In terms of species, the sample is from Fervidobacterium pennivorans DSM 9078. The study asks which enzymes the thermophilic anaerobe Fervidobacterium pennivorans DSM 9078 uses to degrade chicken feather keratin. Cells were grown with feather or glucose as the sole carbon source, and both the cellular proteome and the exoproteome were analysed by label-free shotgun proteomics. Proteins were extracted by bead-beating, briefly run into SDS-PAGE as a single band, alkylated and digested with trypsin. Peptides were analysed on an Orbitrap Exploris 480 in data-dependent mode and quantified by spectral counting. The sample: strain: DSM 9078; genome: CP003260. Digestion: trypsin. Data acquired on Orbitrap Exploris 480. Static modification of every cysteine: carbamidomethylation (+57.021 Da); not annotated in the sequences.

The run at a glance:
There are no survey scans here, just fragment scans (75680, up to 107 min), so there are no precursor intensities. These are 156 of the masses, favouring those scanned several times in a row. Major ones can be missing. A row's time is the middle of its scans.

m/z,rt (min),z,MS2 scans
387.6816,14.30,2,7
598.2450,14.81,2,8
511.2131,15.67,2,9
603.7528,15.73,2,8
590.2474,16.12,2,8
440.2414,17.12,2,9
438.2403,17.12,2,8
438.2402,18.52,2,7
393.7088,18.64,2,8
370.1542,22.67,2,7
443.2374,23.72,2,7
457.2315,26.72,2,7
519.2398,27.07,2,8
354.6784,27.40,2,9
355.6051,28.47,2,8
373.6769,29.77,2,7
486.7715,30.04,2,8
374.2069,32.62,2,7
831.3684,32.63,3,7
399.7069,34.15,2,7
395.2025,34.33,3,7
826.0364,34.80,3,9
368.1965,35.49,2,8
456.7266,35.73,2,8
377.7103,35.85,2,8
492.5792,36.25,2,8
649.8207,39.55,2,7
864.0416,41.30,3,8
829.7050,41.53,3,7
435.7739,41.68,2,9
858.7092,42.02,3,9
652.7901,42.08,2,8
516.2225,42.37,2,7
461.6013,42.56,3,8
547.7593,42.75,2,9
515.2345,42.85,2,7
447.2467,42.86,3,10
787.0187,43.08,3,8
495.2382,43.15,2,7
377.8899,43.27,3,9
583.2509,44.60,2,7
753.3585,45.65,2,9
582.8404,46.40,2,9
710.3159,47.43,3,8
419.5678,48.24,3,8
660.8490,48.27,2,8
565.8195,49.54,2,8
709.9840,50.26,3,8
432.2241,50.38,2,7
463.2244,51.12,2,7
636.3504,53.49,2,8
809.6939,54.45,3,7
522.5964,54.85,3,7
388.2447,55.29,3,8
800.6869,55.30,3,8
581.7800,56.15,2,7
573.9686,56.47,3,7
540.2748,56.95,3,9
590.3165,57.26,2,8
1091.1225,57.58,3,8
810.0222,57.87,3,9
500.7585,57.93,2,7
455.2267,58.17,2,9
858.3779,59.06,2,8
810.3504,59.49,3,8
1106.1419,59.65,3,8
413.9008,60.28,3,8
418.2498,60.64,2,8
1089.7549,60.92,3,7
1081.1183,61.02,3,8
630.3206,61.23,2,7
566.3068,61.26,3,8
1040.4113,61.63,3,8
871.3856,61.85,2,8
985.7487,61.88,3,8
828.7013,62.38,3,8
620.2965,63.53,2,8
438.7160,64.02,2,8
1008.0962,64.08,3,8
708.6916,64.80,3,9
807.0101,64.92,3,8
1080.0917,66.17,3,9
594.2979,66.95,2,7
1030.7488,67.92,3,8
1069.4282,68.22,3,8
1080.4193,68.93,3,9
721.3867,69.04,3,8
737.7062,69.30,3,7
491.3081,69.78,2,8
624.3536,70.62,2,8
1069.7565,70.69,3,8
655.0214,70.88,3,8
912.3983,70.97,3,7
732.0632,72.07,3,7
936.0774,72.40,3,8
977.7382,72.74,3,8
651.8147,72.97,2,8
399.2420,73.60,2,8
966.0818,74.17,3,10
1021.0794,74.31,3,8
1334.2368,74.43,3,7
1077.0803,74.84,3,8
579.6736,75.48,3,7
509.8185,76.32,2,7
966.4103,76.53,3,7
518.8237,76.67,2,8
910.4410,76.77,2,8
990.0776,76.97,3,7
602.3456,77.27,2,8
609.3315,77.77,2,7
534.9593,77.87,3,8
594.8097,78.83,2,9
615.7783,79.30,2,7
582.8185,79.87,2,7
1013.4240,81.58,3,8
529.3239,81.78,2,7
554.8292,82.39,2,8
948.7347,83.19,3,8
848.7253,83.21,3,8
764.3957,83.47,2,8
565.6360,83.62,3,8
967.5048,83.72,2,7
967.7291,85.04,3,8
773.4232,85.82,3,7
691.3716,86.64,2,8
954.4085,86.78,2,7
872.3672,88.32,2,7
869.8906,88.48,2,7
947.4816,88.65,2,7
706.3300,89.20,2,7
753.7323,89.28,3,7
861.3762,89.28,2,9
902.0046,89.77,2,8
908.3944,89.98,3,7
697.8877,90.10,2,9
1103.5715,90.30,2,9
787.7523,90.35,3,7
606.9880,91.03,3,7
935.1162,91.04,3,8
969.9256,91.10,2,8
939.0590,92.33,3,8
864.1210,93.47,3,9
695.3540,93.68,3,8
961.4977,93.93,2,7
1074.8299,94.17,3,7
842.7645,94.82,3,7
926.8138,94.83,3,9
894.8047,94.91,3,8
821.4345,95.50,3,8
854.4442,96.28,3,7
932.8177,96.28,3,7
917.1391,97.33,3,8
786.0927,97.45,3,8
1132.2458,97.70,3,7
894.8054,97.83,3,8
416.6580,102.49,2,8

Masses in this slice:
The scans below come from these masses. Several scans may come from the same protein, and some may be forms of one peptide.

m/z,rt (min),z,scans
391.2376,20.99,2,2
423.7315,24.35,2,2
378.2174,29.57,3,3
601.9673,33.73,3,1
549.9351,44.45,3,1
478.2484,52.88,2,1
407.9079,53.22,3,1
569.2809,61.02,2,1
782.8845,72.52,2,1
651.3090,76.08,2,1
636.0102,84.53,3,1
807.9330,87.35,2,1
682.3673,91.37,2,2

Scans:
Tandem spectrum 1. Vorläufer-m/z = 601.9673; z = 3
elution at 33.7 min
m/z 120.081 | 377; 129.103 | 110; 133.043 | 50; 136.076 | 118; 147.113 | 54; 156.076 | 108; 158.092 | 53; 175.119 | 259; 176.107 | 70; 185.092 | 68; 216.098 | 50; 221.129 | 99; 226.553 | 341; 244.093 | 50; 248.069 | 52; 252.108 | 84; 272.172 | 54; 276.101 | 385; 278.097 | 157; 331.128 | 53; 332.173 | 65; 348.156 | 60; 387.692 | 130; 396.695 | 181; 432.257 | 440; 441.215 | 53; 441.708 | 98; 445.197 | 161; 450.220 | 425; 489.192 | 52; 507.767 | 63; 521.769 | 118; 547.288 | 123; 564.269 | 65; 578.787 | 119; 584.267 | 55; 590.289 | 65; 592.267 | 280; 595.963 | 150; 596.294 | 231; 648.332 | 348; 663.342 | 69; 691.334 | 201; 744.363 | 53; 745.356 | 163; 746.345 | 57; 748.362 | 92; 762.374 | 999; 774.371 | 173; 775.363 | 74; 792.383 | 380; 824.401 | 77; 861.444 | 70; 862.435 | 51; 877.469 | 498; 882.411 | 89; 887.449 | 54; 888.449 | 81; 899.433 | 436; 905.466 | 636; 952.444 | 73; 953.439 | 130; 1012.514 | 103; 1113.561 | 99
Proposed sequence: RAGCFVTLHNTDGSLR
Match confidence: 99%
Close rivals: none in contention
What each peak is: 762.374 = y7 | 905.466 = b8 | 877.469 = a8 | 432.257 = y4 | 899.433 = y8 | 450.220 = y8^2 | 792.383 = b7 | 120.081 = imm F | 648.332 = y6 | 592.267 = b5 | 175.119 = y1 | 596.294 = p-NH3^3 | 691.334 = b6 | 396.695 = b7^2 | 774.371 = b7-H2O | 445.197 = b4 | 595.963 = p-H2O^3 | 387.692 = b7-H2O^2 | 547.288 = y5 | 578.787 = b10^2 | 521.769 = b9^2 | 1012.514 = y9 | 1113.561 = y10 | 441.708 = y8-NH3^2 | 882.411 = y8-NH3 | 252.108 = int HN | 824.401 = y15^2 | 775.363 = b7-NH3 | 663.342 = a6 | 564.269 = a5 | 887.449 = b8-H2O | 441.215 = y8-H2O^2 | 744.363 = y7-H2O | 158.092 = y1-NH3 | 216.098 = int NT | 133.043 = imm C(cam)

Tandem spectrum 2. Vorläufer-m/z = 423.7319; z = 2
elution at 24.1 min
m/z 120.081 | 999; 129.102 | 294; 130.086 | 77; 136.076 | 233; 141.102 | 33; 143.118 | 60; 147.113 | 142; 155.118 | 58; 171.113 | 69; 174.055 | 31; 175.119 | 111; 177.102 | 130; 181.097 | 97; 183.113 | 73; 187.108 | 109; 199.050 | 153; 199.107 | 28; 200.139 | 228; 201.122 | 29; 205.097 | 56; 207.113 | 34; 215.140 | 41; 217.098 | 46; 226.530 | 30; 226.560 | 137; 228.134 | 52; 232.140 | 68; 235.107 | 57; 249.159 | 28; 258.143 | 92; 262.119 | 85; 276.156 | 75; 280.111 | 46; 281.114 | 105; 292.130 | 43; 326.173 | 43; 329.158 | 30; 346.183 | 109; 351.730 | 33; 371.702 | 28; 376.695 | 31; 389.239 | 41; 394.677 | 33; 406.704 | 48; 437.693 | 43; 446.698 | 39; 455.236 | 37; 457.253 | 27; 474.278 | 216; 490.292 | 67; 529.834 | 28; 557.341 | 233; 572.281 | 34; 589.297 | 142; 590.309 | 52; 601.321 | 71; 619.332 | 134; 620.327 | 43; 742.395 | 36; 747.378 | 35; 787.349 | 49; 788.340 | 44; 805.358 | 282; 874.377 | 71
Proposed sequence: NLTEIEK
Match confidence: 50%
Close rivals: none in contention
What each peak is: 129.102 = y1-H2O | 200.139 = a2 | 147.113 = y1 | 619.332 = y5 | 258.143 = y2-H2O | 130.086 = y1-NH3 | 276.156 = y2 | 601.321 = y5-H2O | 228.134 = b2 | 389.239 = y3

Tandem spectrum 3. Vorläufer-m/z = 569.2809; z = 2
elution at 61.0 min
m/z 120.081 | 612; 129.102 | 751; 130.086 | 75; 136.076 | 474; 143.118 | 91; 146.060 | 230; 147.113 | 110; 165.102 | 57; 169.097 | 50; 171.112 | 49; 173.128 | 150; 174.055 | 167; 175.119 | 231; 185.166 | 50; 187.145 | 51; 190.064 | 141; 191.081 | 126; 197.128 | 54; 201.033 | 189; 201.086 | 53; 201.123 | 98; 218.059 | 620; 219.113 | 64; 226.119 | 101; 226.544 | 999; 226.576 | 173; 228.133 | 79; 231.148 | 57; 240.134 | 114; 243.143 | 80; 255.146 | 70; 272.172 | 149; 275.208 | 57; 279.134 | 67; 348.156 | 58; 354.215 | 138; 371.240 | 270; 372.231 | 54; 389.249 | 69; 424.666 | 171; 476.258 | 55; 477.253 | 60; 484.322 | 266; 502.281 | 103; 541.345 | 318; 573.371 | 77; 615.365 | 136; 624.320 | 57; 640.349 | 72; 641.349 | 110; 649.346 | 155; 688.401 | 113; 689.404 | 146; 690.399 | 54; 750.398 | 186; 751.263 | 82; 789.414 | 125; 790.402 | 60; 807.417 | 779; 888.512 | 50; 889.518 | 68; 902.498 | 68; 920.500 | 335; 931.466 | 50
Proposed sequence: GCIGTFMPVR
Match confidence: 98%
Close rivals: none in contention
What each peak is: 807.417 = y7 | 218.059 = b2 | 120.081 = imm F | 920.500 = y8 | 371.240 = y3 | 175.119 = y1 | 750.398 = y6 | 649.346 = y5 | 190.064 = a2 | 354.215 = y3-NH3 | 789.414 = y7-H2O | 502.281 = y4 | 902.498 = y8-H2O

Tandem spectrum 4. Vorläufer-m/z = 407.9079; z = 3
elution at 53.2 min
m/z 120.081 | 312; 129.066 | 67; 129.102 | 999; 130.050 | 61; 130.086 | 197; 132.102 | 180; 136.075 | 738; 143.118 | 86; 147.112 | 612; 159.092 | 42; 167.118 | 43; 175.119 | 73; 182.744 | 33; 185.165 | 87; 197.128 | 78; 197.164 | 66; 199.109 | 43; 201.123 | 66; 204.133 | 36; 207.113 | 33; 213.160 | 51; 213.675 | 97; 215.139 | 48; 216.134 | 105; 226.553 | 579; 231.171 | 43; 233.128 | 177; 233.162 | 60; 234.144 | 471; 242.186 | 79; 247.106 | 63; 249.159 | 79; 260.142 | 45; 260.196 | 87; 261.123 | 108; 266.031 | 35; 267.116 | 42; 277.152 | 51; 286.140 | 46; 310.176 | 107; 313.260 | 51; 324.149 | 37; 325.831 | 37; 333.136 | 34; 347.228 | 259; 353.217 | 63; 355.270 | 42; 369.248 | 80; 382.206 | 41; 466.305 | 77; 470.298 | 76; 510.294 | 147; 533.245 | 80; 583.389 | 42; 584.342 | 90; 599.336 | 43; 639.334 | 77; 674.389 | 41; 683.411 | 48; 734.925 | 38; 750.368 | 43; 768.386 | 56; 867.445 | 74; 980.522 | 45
Proposed sequence: IKLVEEYLSK
Match confidence: 99%
Close rivals: none in contention
What each peak is: 129.102 = y1-H2O | 136.075 = imm Y | 147.112 = y1 | 234.144 = y2 | 347.228 = y3 | 130.086 = y1-NH3 | 510.294 = y4 | 216.134 = y2-H2O | 242.186 = b2 | 639.334 = y5 | 470.298 = int KLVE | 867.445 = y7 | 768.386 = y6 | 980.522 = y8 | 750.368 = y6-H2O | 355.270 = b3

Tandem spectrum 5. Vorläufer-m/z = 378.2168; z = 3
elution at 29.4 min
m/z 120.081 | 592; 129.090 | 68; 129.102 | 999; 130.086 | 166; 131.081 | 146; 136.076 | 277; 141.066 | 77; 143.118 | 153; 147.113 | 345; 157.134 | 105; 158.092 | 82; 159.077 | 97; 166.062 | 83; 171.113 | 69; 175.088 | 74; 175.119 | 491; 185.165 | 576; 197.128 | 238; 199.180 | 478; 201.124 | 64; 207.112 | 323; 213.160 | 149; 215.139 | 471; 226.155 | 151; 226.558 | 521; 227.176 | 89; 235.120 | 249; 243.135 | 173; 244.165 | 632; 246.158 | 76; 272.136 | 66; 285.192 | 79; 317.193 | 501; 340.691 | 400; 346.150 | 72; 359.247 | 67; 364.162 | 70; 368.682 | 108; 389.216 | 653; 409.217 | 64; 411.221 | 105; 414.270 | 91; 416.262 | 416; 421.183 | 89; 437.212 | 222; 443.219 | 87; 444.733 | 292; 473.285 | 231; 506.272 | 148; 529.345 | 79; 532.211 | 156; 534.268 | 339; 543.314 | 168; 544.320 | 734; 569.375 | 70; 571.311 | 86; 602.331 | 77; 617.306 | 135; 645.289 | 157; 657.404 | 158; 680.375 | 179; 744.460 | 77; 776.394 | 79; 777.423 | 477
Proposed sequence: IIEPHEGLPK
Match confidence: 99%
Close rivals: none in contention
What each peak is: 129.102 = y1-H2O | 389.216 = y7^2 | 244.165 = y2 | 199.180 = a2 | 777.423 = y7 | 340.691 = y6^2 | 147.113 = y1 | 534.268 = int PHEGL | 444.733 = y8-H2O^2 | 437.212 = int HEGL | 680.375 = y6 | 543.314 = y5 | 130.086 = y1-NH3 | 226.155 = y2-H2O | 414.270 = y4 | 227.176 = b2 | 421.183 = int PHEG | 776.394 = b7 | 346.150 = int EPH-H2O | 364.162 = int EPH

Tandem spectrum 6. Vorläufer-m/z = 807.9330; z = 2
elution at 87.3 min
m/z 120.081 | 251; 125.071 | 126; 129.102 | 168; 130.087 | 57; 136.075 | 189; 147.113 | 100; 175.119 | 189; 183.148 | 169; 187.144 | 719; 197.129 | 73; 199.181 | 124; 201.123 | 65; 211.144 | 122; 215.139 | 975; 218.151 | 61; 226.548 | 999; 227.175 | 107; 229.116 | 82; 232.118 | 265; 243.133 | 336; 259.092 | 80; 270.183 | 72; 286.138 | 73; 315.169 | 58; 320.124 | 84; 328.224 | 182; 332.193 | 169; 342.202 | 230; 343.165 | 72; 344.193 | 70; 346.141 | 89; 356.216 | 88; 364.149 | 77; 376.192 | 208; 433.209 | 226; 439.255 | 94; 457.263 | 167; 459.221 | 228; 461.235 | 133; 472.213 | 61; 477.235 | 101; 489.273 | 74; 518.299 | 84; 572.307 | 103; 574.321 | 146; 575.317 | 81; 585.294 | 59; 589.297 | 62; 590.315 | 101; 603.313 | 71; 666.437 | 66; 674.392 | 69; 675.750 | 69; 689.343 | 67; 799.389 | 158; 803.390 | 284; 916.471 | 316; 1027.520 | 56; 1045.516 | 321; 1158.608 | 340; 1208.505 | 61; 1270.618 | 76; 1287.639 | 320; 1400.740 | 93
Proposed sequence: TLIELELNDIENAK
Match confidence: 99%
Close rivals: none in contention
What each peak is: 215.139 = b2 | 187.144 = a2 | 1158.608 = y10 | 243.133 = int IE | 1045.516 = y9 | 1287.639 = y11 | 916.471 = y8 | 803.390 = y7 | 328.224 = b3 | 332.193 = y3 | 129.102 = y1-H2O | 457.263 = b4 | 574.321 = y5 | 461.235 = y4 | 199.181 = int LI-CO | 227.175 = int LI | 147.113 = y1 | 439.255 = b4-H2O | 1400.740 = y12 | 356.216 = int LIE | 229.116 = int DI | 1270.618 = y11-NH3 | 197.129 = b2-H2O | 689.343 = y6 | 201.123 = y2-NH3 | 218.151 = y2 | 315.169 = y3-NH3 | 130.087 = y1-NH3

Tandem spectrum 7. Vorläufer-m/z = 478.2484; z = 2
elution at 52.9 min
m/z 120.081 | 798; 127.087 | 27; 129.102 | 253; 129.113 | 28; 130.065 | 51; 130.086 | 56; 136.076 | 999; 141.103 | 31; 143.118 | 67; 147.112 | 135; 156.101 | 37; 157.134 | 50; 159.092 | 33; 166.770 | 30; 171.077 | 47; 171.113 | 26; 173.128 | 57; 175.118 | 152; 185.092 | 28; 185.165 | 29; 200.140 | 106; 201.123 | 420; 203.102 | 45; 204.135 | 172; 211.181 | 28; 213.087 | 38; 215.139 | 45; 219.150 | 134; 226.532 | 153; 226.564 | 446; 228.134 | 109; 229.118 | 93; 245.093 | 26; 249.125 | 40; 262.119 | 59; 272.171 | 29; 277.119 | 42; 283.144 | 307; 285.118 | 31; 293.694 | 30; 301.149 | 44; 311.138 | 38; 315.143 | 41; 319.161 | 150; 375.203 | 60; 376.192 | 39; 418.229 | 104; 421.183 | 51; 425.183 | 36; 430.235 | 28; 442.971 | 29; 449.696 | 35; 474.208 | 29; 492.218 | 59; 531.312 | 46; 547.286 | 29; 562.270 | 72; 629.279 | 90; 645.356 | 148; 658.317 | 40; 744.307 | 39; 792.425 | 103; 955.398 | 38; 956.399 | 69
Proposed sequence: YFNIVDGK
Match confidence: 99%
Close rivals: none in contention
What each peak is: 136.076 = imm Y | 120.081 = imm F | 283.144 = a2 | 129.102 = y1-H2O | 204.135 = y2 | 319.161 = y3 | 645.356 = y6 | 147.112 = y1 | 228.134 = int NI | 200.140 = int NI-CO | 418.229 = y4 | 792.425 = y7 | 375.203 = int FNI | 262.119 = int FN | 130.086 = y1-NH3 | 531.312 = y5 | 301.149 = y3-H2O | 311.138 = b2 | 425.183 = b3

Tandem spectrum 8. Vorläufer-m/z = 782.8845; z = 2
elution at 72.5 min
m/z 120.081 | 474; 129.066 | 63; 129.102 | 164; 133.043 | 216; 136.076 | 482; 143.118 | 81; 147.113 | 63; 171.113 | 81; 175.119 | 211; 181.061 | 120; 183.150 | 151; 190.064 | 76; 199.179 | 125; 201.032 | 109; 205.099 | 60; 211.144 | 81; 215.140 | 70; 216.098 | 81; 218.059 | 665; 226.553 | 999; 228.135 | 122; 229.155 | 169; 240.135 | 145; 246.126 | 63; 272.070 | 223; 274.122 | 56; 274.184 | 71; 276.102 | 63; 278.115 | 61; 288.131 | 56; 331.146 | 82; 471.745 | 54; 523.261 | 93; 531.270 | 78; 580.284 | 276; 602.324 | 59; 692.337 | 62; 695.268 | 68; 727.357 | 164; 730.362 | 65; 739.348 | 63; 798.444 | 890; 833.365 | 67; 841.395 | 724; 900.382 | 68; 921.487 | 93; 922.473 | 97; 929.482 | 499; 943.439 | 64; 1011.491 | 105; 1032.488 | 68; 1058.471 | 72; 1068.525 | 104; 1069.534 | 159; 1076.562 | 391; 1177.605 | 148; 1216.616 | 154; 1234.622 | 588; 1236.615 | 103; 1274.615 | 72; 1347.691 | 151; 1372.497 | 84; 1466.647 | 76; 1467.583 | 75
Compared with scan 3, the neutral mass is about 427.21 Da heavier. Shared peaks include scan 3's b2. Shifted by that mass: that scan's y1 to 602.324 (y5 here), y3 to 798.444 (y7 here), y4 to 929.482 (y8 here), y5 to 1076.562 (y9 here), y6 to 1177.605 (y10 here).
Proposed sequence: GCIGTFMPVRENLA
Match confidence: 99%
Close rivals: none in contention
What each peak is: 798.444 = y7 | 218.059 = b2 | 1234.622 = y11 | 929.482 = y8 | 120.081 = imm F | 1076.562 = y9 | 133.043 = imm C(cam) | 1216.616 = y11-H2O | 1347.691 = y12 | 1177.605 = y10 | 331.146 = b3 | 190.064 = a2 | 602.324 = y5

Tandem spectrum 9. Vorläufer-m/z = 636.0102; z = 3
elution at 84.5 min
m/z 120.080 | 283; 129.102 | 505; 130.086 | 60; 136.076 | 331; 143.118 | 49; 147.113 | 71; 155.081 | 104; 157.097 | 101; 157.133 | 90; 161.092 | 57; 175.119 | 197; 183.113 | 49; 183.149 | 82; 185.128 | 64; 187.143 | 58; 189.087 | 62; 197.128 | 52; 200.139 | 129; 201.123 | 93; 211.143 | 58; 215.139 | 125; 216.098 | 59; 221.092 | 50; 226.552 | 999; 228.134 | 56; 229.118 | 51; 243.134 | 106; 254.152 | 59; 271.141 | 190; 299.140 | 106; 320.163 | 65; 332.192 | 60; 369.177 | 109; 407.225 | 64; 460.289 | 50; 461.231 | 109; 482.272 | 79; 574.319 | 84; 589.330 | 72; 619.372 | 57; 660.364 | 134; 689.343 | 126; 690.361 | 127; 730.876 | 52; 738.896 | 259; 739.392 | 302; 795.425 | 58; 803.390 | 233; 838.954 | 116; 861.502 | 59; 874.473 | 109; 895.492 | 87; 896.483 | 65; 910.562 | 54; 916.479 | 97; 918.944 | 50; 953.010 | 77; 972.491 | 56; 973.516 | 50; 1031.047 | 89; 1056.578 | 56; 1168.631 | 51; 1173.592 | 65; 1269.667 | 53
Relative to scan 6, this peptide measures about 291.16 Da heavier. Recurring here: that scan's y1, y3, y4, y5, y6, y7 and y8. Moved by the same mass: that scan's b3 to 619.372 (b5 here).
Proposed sequence: YKTLIELELNDIENAK
Match confidence: 99%
Close rivals: none in contention
What each peak is: 129.102 = y1-H2O | 136.076 = imm Y | 803.390 = y7 | 200.139 = y2-H2O | 689.343 = y6 | 461.231 = y4 | 916.479 = y8 | 201.123 = y2-NH3 | 574.319 = y5 | 147.113 = y1 | 130.086 = y1-NH3 | 332.192 = y3 | 861.502 = b7 | 619.372 = b5 | 973.516 = b8-NH3

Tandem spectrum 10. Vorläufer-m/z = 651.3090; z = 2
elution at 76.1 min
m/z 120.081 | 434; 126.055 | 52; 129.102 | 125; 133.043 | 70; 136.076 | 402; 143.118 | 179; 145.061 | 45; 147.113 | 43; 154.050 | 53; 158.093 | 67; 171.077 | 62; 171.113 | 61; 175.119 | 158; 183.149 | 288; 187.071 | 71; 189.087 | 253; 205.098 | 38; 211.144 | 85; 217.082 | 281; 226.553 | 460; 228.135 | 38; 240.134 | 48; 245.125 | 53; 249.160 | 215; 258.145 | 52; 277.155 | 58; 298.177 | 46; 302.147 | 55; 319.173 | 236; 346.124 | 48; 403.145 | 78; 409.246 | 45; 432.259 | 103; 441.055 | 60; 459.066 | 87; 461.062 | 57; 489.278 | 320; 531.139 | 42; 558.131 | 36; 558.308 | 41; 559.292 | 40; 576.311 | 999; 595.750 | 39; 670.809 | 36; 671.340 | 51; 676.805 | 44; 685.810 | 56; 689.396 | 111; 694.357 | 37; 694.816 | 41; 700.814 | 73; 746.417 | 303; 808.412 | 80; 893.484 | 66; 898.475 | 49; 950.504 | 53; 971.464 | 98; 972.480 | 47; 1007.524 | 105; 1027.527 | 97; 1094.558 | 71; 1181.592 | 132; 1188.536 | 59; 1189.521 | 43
Proposed sequence: LGCYNFWSVR
Match confidence: 99%
Close rivals: none in contention
What each peak is: 120.081 = imm F | 136.076 = imm Y | 143.118 = a2 | 175.119 = y1 | 971.464 = y7 | 808.412 = y6 | 133.043 = imm C(cam) | 158.093 = y1-NH3 | 171.113 = b2 | 1188.536 = y9 | 694.357 = y5

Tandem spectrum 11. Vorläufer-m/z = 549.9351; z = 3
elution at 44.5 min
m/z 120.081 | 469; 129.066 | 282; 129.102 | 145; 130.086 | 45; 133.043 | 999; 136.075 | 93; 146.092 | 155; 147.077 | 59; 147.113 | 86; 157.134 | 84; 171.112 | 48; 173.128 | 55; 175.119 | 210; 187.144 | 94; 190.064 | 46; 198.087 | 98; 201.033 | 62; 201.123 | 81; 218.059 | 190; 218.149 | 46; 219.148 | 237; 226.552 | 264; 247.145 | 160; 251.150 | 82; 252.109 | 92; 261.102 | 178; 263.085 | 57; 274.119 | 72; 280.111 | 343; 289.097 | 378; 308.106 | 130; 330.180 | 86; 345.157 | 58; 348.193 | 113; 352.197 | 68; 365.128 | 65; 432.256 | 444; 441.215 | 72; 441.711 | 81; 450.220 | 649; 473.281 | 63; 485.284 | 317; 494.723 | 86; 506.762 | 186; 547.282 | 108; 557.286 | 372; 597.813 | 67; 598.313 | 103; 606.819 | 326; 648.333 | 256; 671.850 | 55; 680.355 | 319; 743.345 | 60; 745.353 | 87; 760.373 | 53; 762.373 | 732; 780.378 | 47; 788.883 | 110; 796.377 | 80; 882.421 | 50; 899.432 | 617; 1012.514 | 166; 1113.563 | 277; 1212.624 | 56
Relative to scan 1, the neutral mass is about 156.10 Da lighter. The peaks in common include that scan's y4, y5, y6, y7, y8, y8^2, y9 and y10. Shifted by that mass: that scan's b4 to 289.097 (b3 here).
Proposed sequence: AGCFVTLHNTDGSLR
Match confidence: 99%
Close rivals: none in contention
What each peak is: 133.043 = imm C(cam) | 762.373 = y7 | 450.220 = y8^2 | 899.432 = y8 | 120.081 = imm F | 432.256 = y4 | 289.097 = b3 | 557.286 = y10^2 | 280.111 = int CF-CO | 606.819 = y11^2 | 680.355 = y12^2 | 129.066 = b2 | 1113.563 = y10 | 648.333 = y6 | 219.148 = int FV-CO | 175.119 = y1 | 218.059 = int GC | 506.762 = y9^2 | 261.102 = a3 | 1012.514 = y9 | 247.145 = int FV | 308.106 = int CF | 348.193 = int FVT | 788.883 = y14^2 | 547.282 = y5 | 252.109 = int HN | 745.353 = y7-NH3 | 330.180 = int FVT-H2O | 251.150 = int LH | 441.711 = y8-NH3^2 | 201.123 = int VT | 441.215 = y8-H2O^2 | 352.197 = int TLH | 597.813 = y11-H2O^2 | 365.128 = int GCF | 1212.624 = y11 | 173.128 = int VT-CO | 760.373 = y13^2 | 190.064 = int GC-CO

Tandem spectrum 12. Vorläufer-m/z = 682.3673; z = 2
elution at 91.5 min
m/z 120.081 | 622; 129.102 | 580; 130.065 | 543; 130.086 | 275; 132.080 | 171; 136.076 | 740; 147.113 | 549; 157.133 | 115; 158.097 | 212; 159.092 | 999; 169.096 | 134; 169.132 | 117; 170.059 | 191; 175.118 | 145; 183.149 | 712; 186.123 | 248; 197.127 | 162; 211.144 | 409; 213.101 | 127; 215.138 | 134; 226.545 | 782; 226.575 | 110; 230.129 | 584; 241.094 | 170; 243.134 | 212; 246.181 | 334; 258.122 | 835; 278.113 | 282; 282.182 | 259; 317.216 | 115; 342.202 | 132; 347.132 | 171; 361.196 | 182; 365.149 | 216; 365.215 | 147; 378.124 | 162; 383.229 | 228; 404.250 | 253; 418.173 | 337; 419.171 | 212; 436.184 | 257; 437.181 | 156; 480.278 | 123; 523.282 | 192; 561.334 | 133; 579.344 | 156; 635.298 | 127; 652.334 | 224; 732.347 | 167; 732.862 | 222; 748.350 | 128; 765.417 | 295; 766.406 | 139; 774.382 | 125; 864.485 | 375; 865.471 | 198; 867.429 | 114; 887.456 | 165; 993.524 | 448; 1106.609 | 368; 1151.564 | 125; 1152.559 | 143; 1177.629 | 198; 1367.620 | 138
Proposed sequence: WAIEVIENYVK
Match confidence: 99%
Close rivals: none in contention
What each peak is: 159.092 = imm W | 258.122 = b2 | 136.076 = imm Y | 230.129 = a2 | 129.102 = y1-H2O | 147.113 = y1 | 993.524 = y8 | 864.485 = y7 | 1106.609 = y9 | 246.181 = y2 | 765.417 = y6 | 130.086 = y1-NH3 | 652.334 = y5 | 1177.629 = y10 | 523.282 = y4 | 342.202 = int IEV | 635.298 = y5-NH3

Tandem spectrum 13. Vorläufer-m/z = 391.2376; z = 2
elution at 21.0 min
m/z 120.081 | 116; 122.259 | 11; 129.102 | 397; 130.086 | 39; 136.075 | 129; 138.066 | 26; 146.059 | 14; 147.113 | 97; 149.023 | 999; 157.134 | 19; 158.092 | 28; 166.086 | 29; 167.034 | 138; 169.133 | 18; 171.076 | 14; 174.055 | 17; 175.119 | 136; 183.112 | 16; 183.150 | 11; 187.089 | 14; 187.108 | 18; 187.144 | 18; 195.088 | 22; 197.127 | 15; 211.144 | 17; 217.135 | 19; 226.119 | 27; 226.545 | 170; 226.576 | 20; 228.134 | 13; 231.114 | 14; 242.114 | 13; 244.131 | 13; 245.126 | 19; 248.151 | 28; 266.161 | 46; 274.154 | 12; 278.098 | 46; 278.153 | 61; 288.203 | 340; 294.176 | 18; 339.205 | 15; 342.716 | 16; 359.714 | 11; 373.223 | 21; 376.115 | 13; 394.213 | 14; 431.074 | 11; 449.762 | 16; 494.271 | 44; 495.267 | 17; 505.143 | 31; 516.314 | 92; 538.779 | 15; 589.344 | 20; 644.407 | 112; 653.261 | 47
Proposed sequence: unknown

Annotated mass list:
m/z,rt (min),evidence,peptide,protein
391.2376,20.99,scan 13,no label,-
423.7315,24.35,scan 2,NLTEIEK (uncertain),"a variant or close relative of Methylase of chemotaxis methyl-accepting protein (H9UD10), if the peptide is right"
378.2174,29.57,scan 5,IIEPHEGLPK,AMMECR1 domain-containing protein (H9UEQ5)
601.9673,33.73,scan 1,RAGCFVTLHNTDGSLR,AMMECR1 domain-containing protein (H9UEQ5)
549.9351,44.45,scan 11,AGCFVTLHNTDGSLR,AMMECR1 domain-containing protein (H9UEQ5)
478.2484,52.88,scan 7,YFNIVDGK,Methylase of chemotaxis methyl-accepting protein (H9UD10)
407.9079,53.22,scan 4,IKLVEEYLSK,Methylase of chemotaxis methyl-accepting protein (H9UD10)
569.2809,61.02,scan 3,GCIGTFMPVR,AMMECR1 domain-containing protein (H9UEQ5)
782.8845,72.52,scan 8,GCIGTFMPVRENLA,AMMECR1 domain-containing protein (H9UEQ5)
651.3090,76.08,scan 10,LGCYNFWSVR,Methylase of chemotaxis methyl-accepting protein (H9UD10)
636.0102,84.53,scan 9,YKTLIELELNDIENAK,Methylase of chemotaxis methyl-accepting protein (H9UD10)
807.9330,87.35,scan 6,TLIELELNDIENAK,Methylase of chemotaxis methyl-accepting protein (H9UD10)
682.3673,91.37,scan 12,WAIEVIENYVK,AMMECR1 domain-containing protein (H9UEQ5)

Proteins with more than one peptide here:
- Scans 1, 3, 5, 8, 11 and 12: 6 peptides of AMMECR1 domain-containing protein (Ferpe_1949, H9UEQ5). These scans cover residues 10-20, 24-33 and 39-68 of its 172 residues.
- Scans 4, 6, 7, 9 and 10: 5 peptides of Methylase of chemotaxis methyl-accepting protein (Ferpe_1326, H9UD10). These scans cover residues 134-143, 153-160, 309-318 and 344-359 of its 390 residues. Scan 2 may belong here too.